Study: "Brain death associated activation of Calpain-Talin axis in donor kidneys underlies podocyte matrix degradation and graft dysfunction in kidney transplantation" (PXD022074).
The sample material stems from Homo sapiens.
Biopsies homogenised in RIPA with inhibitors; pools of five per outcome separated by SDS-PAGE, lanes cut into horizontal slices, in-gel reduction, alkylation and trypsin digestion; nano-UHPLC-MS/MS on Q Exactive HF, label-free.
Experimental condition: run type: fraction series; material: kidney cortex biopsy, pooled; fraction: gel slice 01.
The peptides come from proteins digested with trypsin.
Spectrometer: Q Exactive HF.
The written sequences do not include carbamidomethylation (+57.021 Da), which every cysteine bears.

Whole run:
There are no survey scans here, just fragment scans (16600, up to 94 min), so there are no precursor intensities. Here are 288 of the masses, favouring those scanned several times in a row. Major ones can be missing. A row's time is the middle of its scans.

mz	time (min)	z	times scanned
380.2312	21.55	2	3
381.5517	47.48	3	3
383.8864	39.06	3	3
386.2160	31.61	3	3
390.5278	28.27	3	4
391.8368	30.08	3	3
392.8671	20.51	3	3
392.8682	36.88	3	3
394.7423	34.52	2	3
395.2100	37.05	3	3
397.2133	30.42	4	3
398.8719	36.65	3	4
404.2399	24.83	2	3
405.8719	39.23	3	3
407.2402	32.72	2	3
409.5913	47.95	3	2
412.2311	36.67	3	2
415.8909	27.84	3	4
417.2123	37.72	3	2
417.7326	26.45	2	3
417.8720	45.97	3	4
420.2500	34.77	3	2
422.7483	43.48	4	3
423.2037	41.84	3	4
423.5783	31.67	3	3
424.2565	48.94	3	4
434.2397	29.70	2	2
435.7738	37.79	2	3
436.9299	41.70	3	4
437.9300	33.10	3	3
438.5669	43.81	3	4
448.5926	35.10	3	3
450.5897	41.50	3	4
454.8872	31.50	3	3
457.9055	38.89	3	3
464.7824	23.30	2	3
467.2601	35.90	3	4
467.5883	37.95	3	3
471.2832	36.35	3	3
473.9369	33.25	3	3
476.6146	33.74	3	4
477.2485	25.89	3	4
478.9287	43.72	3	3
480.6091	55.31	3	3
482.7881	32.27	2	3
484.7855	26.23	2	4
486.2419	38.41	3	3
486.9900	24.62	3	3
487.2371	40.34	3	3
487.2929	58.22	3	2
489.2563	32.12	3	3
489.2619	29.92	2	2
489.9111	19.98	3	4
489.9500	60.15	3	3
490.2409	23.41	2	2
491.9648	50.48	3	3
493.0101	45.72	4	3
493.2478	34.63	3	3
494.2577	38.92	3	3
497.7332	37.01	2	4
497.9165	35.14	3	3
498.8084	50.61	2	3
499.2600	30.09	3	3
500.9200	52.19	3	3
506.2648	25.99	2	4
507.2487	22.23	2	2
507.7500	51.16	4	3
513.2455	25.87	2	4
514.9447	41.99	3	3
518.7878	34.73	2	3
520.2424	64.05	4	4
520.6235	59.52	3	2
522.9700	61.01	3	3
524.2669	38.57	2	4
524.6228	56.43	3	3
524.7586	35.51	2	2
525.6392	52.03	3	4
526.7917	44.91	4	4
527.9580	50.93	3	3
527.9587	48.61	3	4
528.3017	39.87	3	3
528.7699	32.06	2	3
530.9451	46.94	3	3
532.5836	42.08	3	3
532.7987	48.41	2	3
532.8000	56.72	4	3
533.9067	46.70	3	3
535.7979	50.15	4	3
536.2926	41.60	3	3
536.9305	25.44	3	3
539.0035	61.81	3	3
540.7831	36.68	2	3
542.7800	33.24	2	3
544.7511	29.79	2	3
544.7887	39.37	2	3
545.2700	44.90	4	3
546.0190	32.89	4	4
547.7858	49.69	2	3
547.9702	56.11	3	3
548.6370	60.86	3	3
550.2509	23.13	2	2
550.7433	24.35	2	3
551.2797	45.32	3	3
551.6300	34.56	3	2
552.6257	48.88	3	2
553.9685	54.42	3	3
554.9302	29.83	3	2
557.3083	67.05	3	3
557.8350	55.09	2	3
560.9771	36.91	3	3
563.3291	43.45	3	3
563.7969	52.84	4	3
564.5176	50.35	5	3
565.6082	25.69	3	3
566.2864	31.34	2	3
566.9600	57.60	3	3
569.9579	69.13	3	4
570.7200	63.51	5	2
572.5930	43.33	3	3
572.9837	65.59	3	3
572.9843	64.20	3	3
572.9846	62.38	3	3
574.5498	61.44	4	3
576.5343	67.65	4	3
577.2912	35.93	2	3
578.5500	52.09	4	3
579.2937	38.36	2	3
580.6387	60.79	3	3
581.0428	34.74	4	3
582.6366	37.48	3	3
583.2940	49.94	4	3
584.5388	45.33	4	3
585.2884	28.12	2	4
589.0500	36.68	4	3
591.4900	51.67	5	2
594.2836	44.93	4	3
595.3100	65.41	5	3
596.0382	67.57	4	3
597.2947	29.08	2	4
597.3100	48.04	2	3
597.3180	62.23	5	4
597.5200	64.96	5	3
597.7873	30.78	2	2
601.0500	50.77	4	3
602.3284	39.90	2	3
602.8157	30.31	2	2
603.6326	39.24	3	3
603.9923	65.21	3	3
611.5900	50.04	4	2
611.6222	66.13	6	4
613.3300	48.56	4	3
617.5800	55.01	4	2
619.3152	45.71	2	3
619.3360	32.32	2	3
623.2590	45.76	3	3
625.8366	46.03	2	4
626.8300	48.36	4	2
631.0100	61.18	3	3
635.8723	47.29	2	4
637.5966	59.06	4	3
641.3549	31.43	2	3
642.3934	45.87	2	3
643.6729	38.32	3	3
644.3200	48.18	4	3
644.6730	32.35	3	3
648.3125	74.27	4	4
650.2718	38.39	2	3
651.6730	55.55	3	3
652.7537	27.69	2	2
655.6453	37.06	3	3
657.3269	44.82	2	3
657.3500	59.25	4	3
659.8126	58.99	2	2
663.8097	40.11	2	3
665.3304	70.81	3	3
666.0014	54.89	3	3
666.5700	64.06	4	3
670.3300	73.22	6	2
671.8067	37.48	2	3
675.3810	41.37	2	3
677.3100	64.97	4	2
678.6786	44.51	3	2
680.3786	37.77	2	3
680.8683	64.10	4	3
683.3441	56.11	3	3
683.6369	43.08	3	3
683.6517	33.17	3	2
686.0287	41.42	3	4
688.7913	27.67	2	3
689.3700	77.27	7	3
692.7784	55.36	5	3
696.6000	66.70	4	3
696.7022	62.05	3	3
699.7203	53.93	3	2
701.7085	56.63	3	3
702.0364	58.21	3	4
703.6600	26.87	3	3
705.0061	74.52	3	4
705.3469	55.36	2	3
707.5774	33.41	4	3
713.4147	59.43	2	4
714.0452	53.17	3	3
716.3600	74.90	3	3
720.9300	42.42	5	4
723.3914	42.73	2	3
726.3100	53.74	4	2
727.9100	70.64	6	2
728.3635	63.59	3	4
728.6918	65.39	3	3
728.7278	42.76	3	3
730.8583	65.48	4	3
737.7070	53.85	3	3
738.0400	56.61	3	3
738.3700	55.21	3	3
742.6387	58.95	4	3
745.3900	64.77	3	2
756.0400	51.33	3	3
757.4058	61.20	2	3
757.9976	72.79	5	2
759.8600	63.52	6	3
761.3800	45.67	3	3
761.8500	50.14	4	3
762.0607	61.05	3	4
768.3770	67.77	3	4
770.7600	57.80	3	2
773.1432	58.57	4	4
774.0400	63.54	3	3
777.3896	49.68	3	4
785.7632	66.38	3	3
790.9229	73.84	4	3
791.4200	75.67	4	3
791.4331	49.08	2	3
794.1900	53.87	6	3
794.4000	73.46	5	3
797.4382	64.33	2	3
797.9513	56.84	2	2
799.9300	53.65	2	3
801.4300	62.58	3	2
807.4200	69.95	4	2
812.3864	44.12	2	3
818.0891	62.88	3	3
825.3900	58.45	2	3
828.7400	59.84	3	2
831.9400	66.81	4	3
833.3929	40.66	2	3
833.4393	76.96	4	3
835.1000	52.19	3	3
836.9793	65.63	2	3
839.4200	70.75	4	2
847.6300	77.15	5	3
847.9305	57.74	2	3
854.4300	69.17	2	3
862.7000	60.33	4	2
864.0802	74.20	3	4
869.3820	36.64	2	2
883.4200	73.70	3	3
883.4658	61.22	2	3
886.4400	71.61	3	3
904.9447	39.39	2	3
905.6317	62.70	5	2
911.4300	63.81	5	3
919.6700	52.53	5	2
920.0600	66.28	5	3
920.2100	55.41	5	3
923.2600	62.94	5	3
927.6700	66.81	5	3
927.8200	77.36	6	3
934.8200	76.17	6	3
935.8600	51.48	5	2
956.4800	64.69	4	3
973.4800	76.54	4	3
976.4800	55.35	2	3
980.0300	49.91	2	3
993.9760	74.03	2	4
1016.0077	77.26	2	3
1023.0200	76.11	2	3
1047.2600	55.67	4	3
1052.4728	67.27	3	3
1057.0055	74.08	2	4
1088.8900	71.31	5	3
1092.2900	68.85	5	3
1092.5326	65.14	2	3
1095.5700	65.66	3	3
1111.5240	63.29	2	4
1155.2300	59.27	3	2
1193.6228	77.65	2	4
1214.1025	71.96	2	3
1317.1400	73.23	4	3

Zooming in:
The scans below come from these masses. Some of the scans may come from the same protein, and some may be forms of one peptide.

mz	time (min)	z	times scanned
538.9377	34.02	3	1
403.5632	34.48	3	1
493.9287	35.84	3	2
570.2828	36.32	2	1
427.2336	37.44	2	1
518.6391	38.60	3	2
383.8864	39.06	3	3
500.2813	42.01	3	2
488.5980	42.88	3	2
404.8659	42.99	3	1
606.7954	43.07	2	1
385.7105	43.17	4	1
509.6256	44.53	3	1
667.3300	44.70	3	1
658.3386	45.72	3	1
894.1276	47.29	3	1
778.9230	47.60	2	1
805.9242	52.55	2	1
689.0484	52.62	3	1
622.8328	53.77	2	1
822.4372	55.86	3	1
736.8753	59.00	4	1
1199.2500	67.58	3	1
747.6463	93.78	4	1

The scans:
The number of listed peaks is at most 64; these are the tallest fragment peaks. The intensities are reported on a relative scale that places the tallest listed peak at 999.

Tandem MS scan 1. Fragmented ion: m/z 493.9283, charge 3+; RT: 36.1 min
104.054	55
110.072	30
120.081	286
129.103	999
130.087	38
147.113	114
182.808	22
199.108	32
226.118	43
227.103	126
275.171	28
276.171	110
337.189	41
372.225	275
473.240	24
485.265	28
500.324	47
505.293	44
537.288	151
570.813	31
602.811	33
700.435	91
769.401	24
Ion assignments: y1-H2O+ = 129.103 | Imm-F = 120.081 | y3+ = 372.225 | y9++ = 537.288 | PE internal = 227.103 | y1+ = 147.113 | b2+ = 276.171 | y6+ = 700.435 | Imm-M = 104.054 | y4+ = 500.324 | PQ internal = 226.118 | y1-NH3+ = 130.087 | y10++ = 602.811 | PE-CO internal = 199.108 | y10-CH4SO++ = 570.813 | y2+ = 275.171
Sequences that fit:
#1 FKMPEM(+15.99)SIKPQK, 95%
Protein: Neuroblast differentiation-associated protein AHNAK (AHNAK, Q09666)

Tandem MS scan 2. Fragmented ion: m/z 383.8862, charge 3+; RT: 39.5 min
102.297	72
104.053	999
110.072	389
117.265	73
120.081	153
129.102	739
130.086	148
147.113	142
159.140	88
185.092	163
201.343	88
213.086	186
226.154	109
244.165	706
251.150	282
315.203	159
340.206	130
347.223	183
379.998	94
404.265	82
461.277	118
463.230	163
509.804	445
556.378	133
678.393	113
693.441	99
Ion assignments: Imm-M = 104.053 | y1-H2O+ = 129.102 | y2+ = 244.165 | y9++ = 509.804 | Imm-H = 110.072 | LH internal = 251.150 | PD internal = 213.086 | y6++ = 347.223 | PD-CO internal = 185.092 | PDLH internal = 463.230 | y3+ = 315.203 | y1-NH3+ = 130.086 | y1+ = 147.113 | y5+ = 556.378 | y9+++ = 340.206 | y8++ = 461.277 | y2-H2O+ = 226.154 | y6+ = 693.441
Sequences that fit:
#1 MPDLHLKAPK, 99%
Protein: Neuroblast differentiation-associated protein AHNAK (AHNAK, Q09666)

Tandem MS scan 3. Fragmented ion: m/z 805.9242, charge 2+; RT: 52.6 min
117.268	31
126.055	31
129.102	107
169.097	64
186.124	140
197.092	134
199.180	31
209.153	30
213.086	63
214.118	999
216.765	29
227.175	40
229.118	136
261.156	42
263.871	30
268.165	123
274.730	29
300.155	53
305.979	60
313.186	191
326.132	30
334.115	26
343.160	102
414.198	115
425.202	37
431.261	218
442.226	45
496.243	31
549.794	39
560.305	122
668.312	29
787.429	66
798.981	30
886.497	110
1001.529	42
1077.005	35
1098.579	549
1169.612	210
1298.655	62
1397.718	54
Ion assignments: b2+ = 214.118 | y11+ = 1098.579 | y5+ = 431.261 | y12+ = 1169.612 | b3+ = 313.186 | a2+ = 186.124 | VE internal = 229.118 | b2-NH3+ = 197.092 | y6+ = 560.305 | NVEA internal = 414.198 | y9+ = 886.497 | y1-H2O+ = 129.102 | NVE internal = 343.160 | y8+ = 787.429 | AP internal = 169.097 | PD internal = 213.086 | y13+ = 1298.655 | y14+ = 1397.718 | VEA internal = 300.155 | b4+ = 442.226 | y3+ = 261.156 | y10+ = 1001.529 | y11++ = 549.794 | b4-NH3+ = 425.202 | b5-NH3+ = 496.243
Sequences that fit:
#1 VNVEAPDVNLEGLGGK, 99%
Protein: Neuroblast differentiation-associated protein AHNAK (AHNAK, Q09666)

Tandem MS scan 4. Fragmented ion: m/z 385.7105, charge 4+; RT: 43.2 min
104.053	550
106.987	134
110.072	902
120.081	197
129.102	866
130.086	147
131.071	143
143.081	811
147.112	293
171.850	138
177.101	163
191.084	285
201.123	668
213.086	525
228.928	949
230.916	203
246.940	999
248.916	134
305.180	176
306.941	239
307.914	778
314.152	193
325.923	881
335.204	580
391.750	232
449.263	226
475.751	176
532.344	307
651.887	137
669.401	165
Ion assignments: Imm-H = 110.072 | y1-H2O+ = 129.102 | b2+ = 201.123 | y6++ = 335.204 | Imm-M = 104.053 | y5+ = 532.344 | y1+ = 147.112 | y7++ = 391.750 | y8++ = 449.263 | b3-H2O+ = 314.152 | y3+ = 305.180 | y6+ = 669.401 | y1-NH3+ = 130.086
Sequences that fit:
#1 ISMPDVDLHVKGTK, 99%
Protein: Neuroblast differentiation-associated protein AHNAK (AHNAK, Q09666)

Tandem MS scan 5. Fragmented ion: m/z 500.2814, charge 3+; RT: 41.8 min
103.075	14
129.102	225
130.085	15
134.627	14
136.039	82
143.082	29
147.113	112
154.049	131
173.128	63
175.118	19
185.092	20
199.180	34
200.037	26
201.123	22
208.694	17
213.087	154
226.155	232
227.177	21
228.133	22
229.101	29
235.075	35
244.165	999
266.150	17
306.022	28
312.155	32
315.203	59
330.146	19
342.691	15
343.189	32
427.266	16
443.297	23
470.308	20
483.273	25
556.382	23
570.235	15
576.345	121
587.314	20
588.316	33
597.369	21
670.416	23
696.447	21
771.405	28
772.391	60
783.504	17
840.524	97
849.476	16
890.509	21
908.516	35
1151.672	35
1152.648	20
Ion assignments: y2+ = 244.165 | y2-H2O+ = 226.155 | y1-H2O+ = 129.102 | PD internal = 213.087 | y11++ = 576.345 | y1+ = 147.113 | y8+ = 840.524 | a2+ = 173.128 | y3+ = 315.203 | y11+ = 1151.672 | SM(+15.99) internal = 235.075 | PDV internal = 312.155 | y4+ = 443.297 | y5+ = 556.382 | y6+ = 670.416 | b2+ = 201.123 | LN internal = 228.133 | y9++ = 470.308 | PD-CO internal = 185.092 | b3-H2O+ = 330.146 | y7+ = 783.504 | NLKA internal = 427.266 | y1-NH3+ = 130.085
Sequences that fit:
#1 ISM(+15.99)PDVGLNLKAPK, 99%
Protein: Neuroblast differentiation-associated protein AHNAK (AHNAK, Q09666)

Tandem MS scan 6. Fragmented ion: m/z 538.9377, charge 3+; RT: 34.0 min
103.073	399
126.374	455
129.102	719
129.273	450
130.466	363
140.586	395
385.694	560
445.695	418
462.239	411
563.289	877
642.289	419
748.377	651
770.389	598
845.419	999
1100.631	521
Ion assignments: y7+ = 845.419 | y4+ = 563.289 | y6+ = 748.377 | b7+ = 770.389 | b7++ = 385.694 | y3+ = 462.239
Sequences that fit:
#1 KGDRSPEPGQTWTR, 90%
Protein: Neuroblast differentiation-associated protein AHNAK (AHNAK, Q09666)

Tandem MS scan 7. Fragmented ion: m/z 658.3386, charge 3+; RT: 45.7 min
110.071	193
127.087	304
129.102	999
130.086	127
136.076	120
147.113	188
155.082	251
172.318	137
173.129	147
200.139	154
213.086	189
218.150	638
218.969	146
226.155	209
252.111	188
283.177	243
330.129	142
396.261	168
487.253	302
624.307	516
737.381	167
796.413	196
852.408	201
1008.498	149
Ion assignments: y1-H2O+ = 129.102 | y2+ = 218.150 | y6+ = 624.307 | a2+ = 127.087 | y5+ = 487.253 | b2+ = 155.082 | b3+ = 283.177 | PK internal = 226.155 | y8+ = 852.408 | b8+ = 796.413 | Imm-H = 110.071 | PD internal = 213.086 | y1+ = 147.113 | b4+ = 396.261 | y7+ = 737.381 | y2-H2O+ = 200.139 | b10+ = 1008.498 | DVD internal = 330.129 | y1-NH3+ = 130.086
Sequences that fit:
#1 GPKIDVDAPDIDIHGPDAK, 99%
Protein: Neuroblast differentiation-associated protein AHNAK (AHNAK, Q09666)

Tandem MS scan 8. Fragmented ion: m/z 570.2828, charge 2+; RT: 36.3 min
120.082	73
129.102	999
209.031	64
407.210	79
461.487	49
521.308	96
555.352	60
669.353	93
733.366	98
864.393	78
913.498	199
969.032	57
Ion assignments: y1-H2O+ = 129.102 | y6+ = 733.366 | y6-CH4SO+ = 669.353 | b3+ = 407.210 | y7+ = 864.393 | Imm-F = 120.082
Sequences that fit:
#1 FKMPDM(+15.99)NIK, 90%
Protein: Neuroblast differentiation-associated protein AHNAK (AHNAK, Q09666)

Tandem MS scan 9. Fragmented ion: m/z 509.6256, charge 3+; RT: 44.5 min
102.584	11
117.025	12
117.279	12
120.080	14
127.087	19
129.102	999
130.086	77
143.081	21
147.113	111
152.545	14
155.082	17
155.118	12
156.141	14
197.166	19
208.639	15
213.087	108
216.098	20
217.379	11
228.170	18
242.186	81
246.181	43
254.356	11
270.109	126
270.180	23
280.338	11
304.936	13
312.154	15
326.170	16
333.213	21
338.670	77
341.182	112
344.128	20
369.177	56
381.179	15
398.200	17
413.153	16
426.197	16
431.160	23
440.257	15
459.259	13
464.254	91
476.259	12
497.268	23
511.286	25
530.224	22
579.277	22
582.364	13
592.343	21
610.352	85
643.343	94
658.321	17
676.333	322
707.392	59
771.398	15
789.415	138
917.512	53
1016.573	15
Ion assignments: y1-H2O+ = 129.102 | y6+ = 676.333 | y7+ = 789.415 | GPD internal = 270.109 | y1+ = 147.113 | PD internal = 213.087 | y12++ = 643.343 | y4+ = 464.254 | b6+ = 610.352 | b2+ = 242.186 | y6++ = 338.670 | y1-NH3+ = 130.086 | y13++ = 707.392 | GPDV internal = 369.177 | y8+ = 917.512 | y2+ = 246.181 | b5+ = 511.286 | PDMS internal = 431.160 | y5+ = 579.277 | PDMSV internal = 530.224 | b6-H2O+ = 592.343 | y3+ = 333.213 | PDM internal = 344.128 | GP-CO internal = 127.087 | y2-H2O+ = 228.170 | y6-H2O+ = 658.321 | GP internal = 155.082 | KGPD internal = 398.200 | LPD internal = 326.170 | PDV internal = 312.154 | y9+ = 1016.573 | y8++ = 459.259 | a6+ = 582.364
Sequences that fit:
#1 LKGPDVKLPDMSVK, 99%
Protein: Neuroblast differentiation-associated protein AHNAK (AHNAK, Q09666)

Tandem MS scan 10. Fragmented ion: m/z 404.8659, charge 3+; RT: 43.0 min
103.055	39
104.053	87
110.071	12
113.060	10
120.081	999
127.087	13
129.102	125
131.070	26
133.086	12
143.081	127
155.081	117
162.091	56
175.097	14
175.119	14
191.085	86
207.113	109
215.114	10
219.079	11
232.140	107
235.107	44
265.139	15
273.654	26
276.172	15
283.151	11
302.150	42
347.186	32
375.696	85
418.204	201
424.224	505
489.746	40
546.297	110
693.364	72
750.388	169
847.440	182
Ion assignments: Imm-F = 120.081 | y8++ = 424.224 | y4+ = 418.204 | y8+ = 847.440 | y7+ = 750.388 | PG internal = 155.081 | y5+ = 546.297 | a2+ = 207.113 | y2+ = 232.140 | Imm-M = 104.053 | SM-CO internal = 191.085 | y7++ = 375.696 | y6+ = 693.364 | b2+ = 235.107 | PGF internal = 302.150 | y9++ = 489.746 | y6++ = 347.186 | y5++ = 273.654 | y5-NH3++ = 265.139 | FK internal = 276.172 | y1+ = 175.119 | PG-CO internal = 127.087 | SM internal = 219.079 | y8+++ = 283.151 | y2-NH3+ = 215.114
Sequences that fit:
#1 FSMPGFKGEGR, 99%
Protein: Neuroblast differentiation-associated protein AHNAK (AHNAK, Q09666)

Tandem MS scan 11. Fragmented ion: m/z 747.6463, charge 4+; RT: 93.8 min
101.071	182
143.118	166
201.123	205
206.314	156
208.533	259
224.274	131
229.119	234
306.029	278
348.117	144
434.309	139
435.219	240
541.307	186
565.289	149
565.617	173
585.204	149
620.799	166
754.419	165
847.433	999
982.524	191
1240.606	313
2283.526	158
Ion assignments: y18++ = 847.433 | y13+ = 1240.606 | y5+ = 435.219 | b2+ = 229.119 | a2+ = 201.123 | b11+ = 982.524 | Imm-Q = 101.071 | y13++ = 620.799 | y18+++ = 565.289
Sequences that fit:
#1 VEGGVKGGQIGLQAPGLSVSGPQGHLESGSGK, 60%
Protein: Neuroblast differentiation-associated protein AHNAK (AHNAK, Q09666), if the peptide is right

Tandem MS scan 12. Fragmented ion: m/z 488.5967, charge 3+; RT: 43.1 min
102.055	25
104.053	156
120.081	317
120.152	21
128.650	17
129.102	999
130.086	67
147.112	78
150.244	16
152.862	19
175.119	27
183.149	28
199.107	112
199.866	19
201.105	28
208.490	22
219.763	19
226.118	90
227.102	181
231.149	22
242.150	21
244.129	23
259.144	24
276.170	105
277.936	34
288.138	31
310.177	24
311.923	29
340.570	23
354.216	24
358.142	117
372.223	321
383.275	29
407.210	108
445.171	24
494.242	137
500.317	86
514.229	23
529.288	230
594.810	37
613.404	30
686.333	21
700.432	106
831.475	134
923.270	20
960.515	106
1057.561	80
Compared with scan 1, this peptide measures about 15.99 Da lighter. Shared peaks include that scan's b2+, y1+, y3+, y4+ and y6+. Moved by the same mass, divided by the ion's charge: that scan's y9++ to 529.288, y10++ to 594.810.
Ion assignments: y1-H2O+ = 129.102 | y3+ = 372.223 | Imm-F = 120.081 | y9++ = 529.288 | PE internal = 227.102 | Imm-M = 104.053 | y7+ = 831.475 | MPE internal = 358.142 | PE-CO internal = 199.107 | b3+ = 407.210 | y8+ = 960.515 | y6+ = 700.432 | b2+ = 276.170 | PQ internal = 226.118 | y4+ = 500.317 | y9+ = 1057.561 | y1+ = 147.112 | y1-NH3+ = 130.086 | y10++ = 594.810 | y5+ = 613.404 | Imm-E = 102.055 | b2-NH3+ = 259.144 | PEMS internal = 445.171 | y4-NH3++ = 242.150
Sequences that fit:
#1 FKMPEMSIKPQK, 99%
Protein: Neuroblast differentiation-associated protein AHNAK (AHNAK, Q09666)

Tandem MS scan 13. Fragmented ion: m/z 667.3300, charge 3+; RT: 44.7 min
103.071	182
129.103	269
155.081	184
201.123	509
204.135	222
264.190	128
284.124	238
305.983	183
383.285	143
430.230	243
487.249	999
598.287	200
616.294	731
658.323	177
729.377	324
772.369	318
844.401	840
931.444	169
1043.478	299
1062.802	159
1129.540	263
Ion assignments: y5+ = 487.249 | y8+ = 844.401 | y6+ = 616.294 | y7+ = 729.377 | b7+ = 772.369 | b10+ = 1043.478 | y1-H2O+ = 129.103 | y11+ = 1129.540 | y4+ = 430.230 | EGP internal = 284.124 | y2+ = 204.135 | y6-H2O+ = 598.287 | GP internal = 155.081 | b6+ = 658.323
Sequences that fit:
#1 APKM(+15.99)DVNVGDIDIEGPEGK, 90%
Protein: Neuroblast differentiation-associated protein AHNAK (AHNAK, Q09666)

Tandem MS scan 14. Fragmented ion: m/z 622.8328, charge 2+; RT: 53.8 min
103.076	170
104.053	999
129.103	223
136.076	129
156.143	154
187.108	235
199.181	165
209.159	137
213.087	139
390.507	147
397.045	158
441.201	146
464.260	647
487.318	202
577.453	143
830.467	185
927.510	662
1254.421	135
Ion assignments: Imm-M = 104.053 | y8+ = 927.510 | y8++ = 464.260 | b2+ = 187.108 | y1-H2O+ = 129.103 | y4+ = 487.318 | y7+ = 830.467 | PD internal = 213.087
Sequences that fit:
#1 VSMPDVELNLK, 90%
Protein: Neuroblast differentiation-associated protein AHNAK (AHNAK, Q09666)

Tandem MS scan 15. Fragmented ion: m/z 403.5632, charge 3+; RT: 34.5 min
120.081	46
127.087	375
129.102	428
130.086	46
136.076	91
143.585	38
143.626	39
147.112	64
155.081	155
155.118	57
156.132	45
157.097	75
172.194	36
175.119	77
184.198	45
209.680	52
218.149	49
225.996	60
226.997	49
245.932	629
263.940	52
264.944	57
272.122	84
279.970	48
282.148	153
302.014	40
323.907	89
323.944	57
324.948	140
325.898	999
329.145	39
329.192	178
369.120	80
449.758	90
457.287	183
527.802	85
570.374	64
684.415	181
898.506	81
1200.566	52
Ion assignments: a2+ = 127.087 | y4+ = 457.287 | y6+ = 684.415 | y3+ = 329.192 | b2+ = 155.081 | y8++ = 449.758 | y10++ = 527.802 | GVD internal = 272.122 | y8+ = 898.506 | y1+ = 175.119 | y5+ = 570.374 | DVN internal = 329.145
Sequences that fit:
#1 GPGVDVNLKGPR, 99%
Protein: Neuroblast differentiation-associated protein AHNAK (AHNAK, Q09666)

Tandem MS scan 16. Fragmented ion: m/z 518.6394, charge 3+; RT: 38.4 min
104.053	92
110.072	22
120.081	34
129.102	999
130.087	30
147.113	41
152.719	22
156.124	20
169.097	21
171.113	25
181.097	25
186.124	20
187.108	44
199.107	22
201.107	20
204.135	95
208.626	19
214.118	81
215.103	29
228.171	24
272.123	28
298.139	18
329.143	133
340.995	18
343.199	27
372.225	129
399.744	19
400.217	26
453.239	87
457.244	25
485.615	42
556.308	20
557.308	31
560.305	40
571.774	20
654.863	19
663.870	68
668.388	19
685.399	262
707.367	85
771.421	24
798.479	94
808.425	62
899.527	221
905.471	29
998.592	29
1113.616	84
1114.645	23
Ion assignments: y1-H2O+ = 129.102 | y6+ = 685.399 | y8+ = 899.527 | GGVD internal = 329.143 | y2+ = 204.135 | y7+ = 798.479 | y10+ = 1113.616 | GGV internal = 214.118 | y13++ = 663.870 | y2-NH3+ = 187.108 | y14+++ = 485.615 | y1+ = 147.113 | y10++ = 557.308 | y1-NH3+ = 130.087 | y9+ = 998.592 | GVD internal = 272.123 | y6++ = 343.199 | b2+ = 228.171 | y2-H2O+ = 186.124 | b6+ = 556.308 | y7++ = 399.744 | y13-H2O++ = 654.863
Sequences that fit:
#1 VKGGVDVTLPRVEGK, 99%
Protein: Neuroblast differentiation-associated protein AHNAK (AHNAK, Q09666)

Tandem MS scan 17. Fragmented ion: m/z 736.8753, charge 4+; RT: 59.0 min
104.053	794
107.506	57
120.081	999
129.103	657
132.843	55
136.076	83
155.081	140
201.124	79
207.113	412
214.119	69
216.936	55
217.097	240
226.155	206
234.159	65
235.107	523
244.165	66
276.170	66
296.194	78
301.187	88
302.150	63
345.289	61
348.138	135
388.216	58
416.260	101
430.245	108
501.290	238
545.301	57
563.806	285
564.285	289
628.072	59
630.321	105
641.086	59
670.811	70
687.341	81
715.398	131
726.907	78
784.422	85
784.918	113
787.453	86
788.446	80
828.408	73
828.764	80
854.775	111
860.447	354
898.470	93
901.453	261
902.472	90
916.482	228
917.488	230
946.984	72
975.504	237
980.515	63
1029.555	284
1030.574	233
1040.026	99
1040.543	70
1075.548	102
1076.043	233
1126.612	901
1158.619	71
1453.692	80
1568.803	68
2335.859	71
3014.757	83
Ion assignments: Imm-F = 120.081 | y11+ = 1126.612 | Imm-M = 104.053 | y1-H2O+ = 129.103 | b2+ = 235.107 | a2+ = 207.113 | y25+++ = 860.447 | y11++ = 563.806 | y10+ = 1029.555 | y9+ = 901.453 | b2-H2O+ = 217.097 | y19++ = 975.504 | y21++ 13C = 1076.043 | y2-H2O+ = 226.155 | PG internal = 155.081 | b3-H2O+ = 348.138 | y7+ = 715.398 | y15++ 13C = 784.918 | PGFK internal = 430.245 | PGFKAE internal = 630.321 | y21++ = 1075.548 | y20++ = 1040.026 | y17++ = 898.470 | y3+ = 301.187 | y15++ = 784.422 | IS internal = 201.124 | y14++ = 726.907 | y18++ = 946.984 | VN internal = 214.119 | y2+ = 244.165 | FK internal = 276.170 | PGF internal = 302.150 | y4+ = 388.216
Sequences that fit:
#1 FSMPGFKAEGPEVDVNLPKADVDISGPK, 99%
Protein: Neuroblast differentiation-associated protein AHNAK (AHNAK, Q09666)

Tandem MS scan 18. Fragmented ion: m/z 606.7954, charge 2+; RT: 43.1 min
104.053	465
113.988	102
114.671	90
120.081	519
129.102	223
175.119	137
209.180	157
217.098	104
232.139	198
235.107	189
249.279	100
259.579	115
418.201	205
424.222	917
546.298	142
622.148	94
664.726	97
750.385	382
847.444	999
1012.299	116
The same neutral mass as scan 10, at another charge and at about the same time. The peaks in common include that scan's b2+, y1+, y2+, y4+, y5+, y7+, y8+ and y8++.
Ion assignments: y8+ = 847.444 | y8++ = 424.222 | Imm-F = 120.081 | Imm-M = 104.053 | y7+ = 750.385 | y4+ = 418.201 | y2+ = 232.139 | b2+ = 235.107 | y5+ = 546.298 | y1+ = 175.119 | b2-H2O+ = 217.098
Sequences that fit:
#1 FSMPGFKGEGR, 99%
Protein: Neuroblast differentiation-associated protein AHNAK (AHNAK, Q09666)

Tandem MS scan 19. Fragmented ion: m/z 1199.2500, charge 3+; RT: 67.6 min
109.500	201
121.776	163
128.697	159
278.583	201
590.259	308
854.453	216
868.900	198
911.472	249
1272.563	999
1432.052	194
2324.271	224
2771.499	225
Ion assignments: y11+ = 1272.563 | y5+ = 590.259 | b9+ = 911.472
Sequences that fit:
#1 GDVDVSLPKLEGDLTGPSVDVEVPDVELECPDAK at M+2, 60%
Protein: Neuroblast differentiation-associated protein AHNAK (AHNAK, Q09666), if the peptide is right

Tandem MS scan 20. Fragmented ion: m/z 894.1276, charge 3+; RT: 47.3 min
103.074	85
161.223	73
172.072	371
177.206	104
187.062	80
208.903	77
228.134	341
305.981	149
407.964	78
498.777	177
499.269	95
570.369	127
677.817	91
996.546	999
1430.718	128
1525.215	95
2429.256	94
Ion assignments: y9+ = 996.546 | b2+ = 172.072 | QV internal = 228.134 | y9++ = 498.777 | y5+ = 570.369
Sequences that fit:
#1 GNVDISAPKIEGEM(+15.99)QVPDVDIRGPK, 60%
Protein: Neuroblast differentiation-associated protein AHNAK (AHNAK, Q09666), if the peptide is right

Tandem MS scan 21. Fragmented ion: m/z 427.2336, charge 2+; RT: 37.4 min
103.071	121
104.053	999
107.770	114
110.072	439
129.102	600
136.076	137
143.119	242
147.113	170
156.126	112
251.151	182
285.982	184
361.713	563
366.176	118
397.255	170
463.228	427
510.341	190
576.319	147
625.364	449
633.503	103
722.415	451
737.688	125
Compared with scan 2, this peptide measures about 296.18 Da lighter. The peaks in common include that scan's y1+. Moved by the same mass, divided by the ion's charge: scan 2's y6+ to 397.255 (y3+ here), y9++ to 361.713 (y6++ here).
Ion assignments: Imm-M = 104.053 | y1-H2O+ = 129.102 | y6++ = 361.713 | y6+ = 722.415 | y5+ = 625.364 | Imm-H = 110.072 | PDLH internal = 463.228 | y4+ = 510.341 | LH internal = 251.151 | y3+ = 397.255 | y1+ = 147.113 | DLH internal = 366.176
Sequences that fit:
#1 MPDLHLK, 99%
Protein: Neuroblast differentiation-associated protein AHNAK (AHNAK, Q09666)

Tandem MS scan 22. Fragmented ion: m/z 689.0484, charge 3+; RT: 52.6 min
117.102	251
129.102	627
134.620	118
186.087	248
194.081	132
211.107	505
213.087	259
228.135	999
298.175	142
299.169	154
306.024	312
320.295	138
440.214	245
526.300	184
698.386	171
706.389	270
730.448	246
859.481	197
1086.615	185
Ion assignments: b2+ = 228.135 | y1-H2O+ = 129.102 | b2-NH3+ = 211.107 | y13++ = 706.389 | PD internal = 213.087 | AN internal = 186.087 | y7+ = 730.448 | PDIN internal = 440.214 | y8+ = 859.481 | y10+ = 1086.615 | b5+ = 526.300 | b3+ = 299.169
Sequences that fit:
#1 VQANLGAPDINIEGLDAKVK, 90%
Protein: Neuroblast differentiation-associated protein AHNAK (AHNAK, Q09666)

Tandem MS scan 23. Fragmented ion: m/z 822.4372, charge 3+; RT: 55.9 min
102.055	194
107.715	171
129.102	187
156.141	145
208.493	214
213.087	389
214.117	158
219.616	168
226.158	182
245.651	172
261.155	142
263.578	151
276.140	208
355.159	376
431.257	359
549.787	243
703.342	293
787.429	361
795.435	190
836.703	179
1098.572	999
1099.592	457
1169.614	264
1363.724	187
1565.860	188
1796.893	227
Compared with scan 3, this peptide measures about 854.46 Da heavier. Recurring here: that scan's y3+, y5+, y8+, y11+, y11++ and y12+.
Ion assignments: y11+ = 1098.572 | PD internal = 213.087 | b4-H2O+ = 355.159 | y8+ = 787.429 | y5+ = 431.257 | y12+ = 1169.614 | y11++ = 549.787 | Imm-E = 102.055 | y1-H2O+ = 129.102 | VN internal = 214.117 | y3+ = 261.155
Sequences that fit:
#1 GDISISGPKVNVEAPDVNLEGLGGK, 60%
Protein: Neuroblast differentiation-associated protein AHNAK (AHNAK, Q09666), if the peptide is right

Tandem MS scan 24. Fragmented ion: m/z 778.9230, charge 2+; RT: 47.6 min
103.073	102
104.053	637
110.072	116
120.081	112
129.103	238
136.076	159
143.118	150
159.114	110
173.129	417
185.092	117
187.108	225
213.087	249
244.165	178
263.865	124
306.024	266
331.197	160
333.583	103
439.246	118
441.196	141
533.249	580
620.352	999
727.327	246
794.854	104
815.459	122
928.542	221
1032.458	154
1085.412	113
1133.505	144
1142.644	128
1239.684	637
Compared with scan 14, the neutral mass is about 312.18 Da heavier. Shared peaks include scan 14's b2+. Moved by the same mass, divided by the ion's charge: that scan's y7+ to 1142.644 (y10+ here), y8+ to 1239.684 (y11+ here), y8++ to 620.352 (y11++ here).
Ion assignments: y11++ = 620.352 | Imm-M = 104.053 | y11+ = 1239.684 | PD internal = 213.087 | y1-H2O+ = 129.103 | b2+ = 187.108 | y8+ = 928.542 | y2+ = 244.165 | y3+ = 331.197 | PDVE internal = 441.196 | y10+ = 1142.644 | SP internal = 185.092 | a2+ = 159.114
Sequences that fit:
#1 VSMPDVELNLKSPK, 90%
Protein: Neuroblast differentiation-associated protein AHNAK (AHNAK, Q09666)

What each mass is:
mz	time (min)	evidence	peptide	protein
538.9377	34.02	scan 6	KGDRSPEPGQTWTR	AHNAK
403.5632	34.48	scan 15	GPGVDVNLKGPR	AHNAK
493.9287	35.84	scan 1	FKMPEM(+15.99)SIKPQK	AHNAK
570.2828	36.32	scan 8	FKMPDM(+15.99)NIK	AHNAK
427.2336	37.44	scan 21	MPDLHLK	AHNAK
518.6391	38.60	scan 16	VKGGVDVTLPRVEGK	AHNAK
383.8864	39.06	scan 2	MPDLHLKAPK	AHNAK
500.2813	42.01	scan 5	ISM(+15.99)PDVGLNLKAPK	AHNAK
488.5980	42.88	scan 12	FKMPEMSIKPQK	AHNAK
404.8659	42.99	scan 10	FSMPGFKGEGR	AHNAK
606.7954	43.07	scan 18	FSMPGFKGEGR	AHNAK
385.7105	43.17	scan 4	ISMPDVDLHVKGTK	AHNAK
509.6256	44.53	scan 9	LKGPDVKLPDMSVK	AHNAK
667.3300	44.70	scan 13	APKM(+15.99)DVNVGDIDIEGPEGK	AHNAK
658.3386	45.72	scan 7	GPKIDVDAPDIDIHGPDAK	AHNAK
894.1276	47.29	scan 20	GNVDISAPKIEGEM(+15.99)QVPDVDIRGPK (uncertain)	AHNAK, if the peptide is right
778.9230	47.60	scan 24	VSMPDVELNLKSPK	AHNAK
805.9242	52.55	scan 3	VNVEAPDVNLEGLGGK	AHNAK
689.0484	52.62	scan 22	VQANLGAPDINIEGLDAKVK	AHNAK
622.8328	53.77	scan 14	VSMPDVELNLK	AHNAK
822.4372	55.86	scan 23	GDISISGPKVNVEAPDVNLEGLGGK (uncertain)	AHNAK, if the peptide is right
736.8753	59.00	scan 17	FSMPGFKAEGPEVDVNLPKADVDISGPK	AHNAK
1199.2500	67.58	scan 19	GDVDVSLPKLEGDLTGPSVDVEVPDVELECPDAK at M+2 (uncertain)	AHNAK, if the peptide is right
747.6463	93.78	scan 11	VEGGVKGGQIGLQAPGLSVSGPQGHLESGSGK (uncertain)	AHNAK, if the peptide is right

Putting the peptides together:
- Scans 1, 2, 3, 4, 5, 6, 7, 8, 9, 10, 12, 13, 14, 15, 16, 17, 18, 21, 22 and 24: 18 peptides of Neuroblast differentiation-associated protein AHNAK (AHNAK, Q09666). These scans cover residues 89-102, 583-597, 664-693, 697-710, 885-912, 1262-1272, 1439-1450, 1579-1592, 1617-1635, 3257-3275, 3415-3428, 3531-3539, 4119-4128, 5164-5183 and 5435-5446 of its 5890 residues. Scans 11, 19, 20 and 23 may belong here too.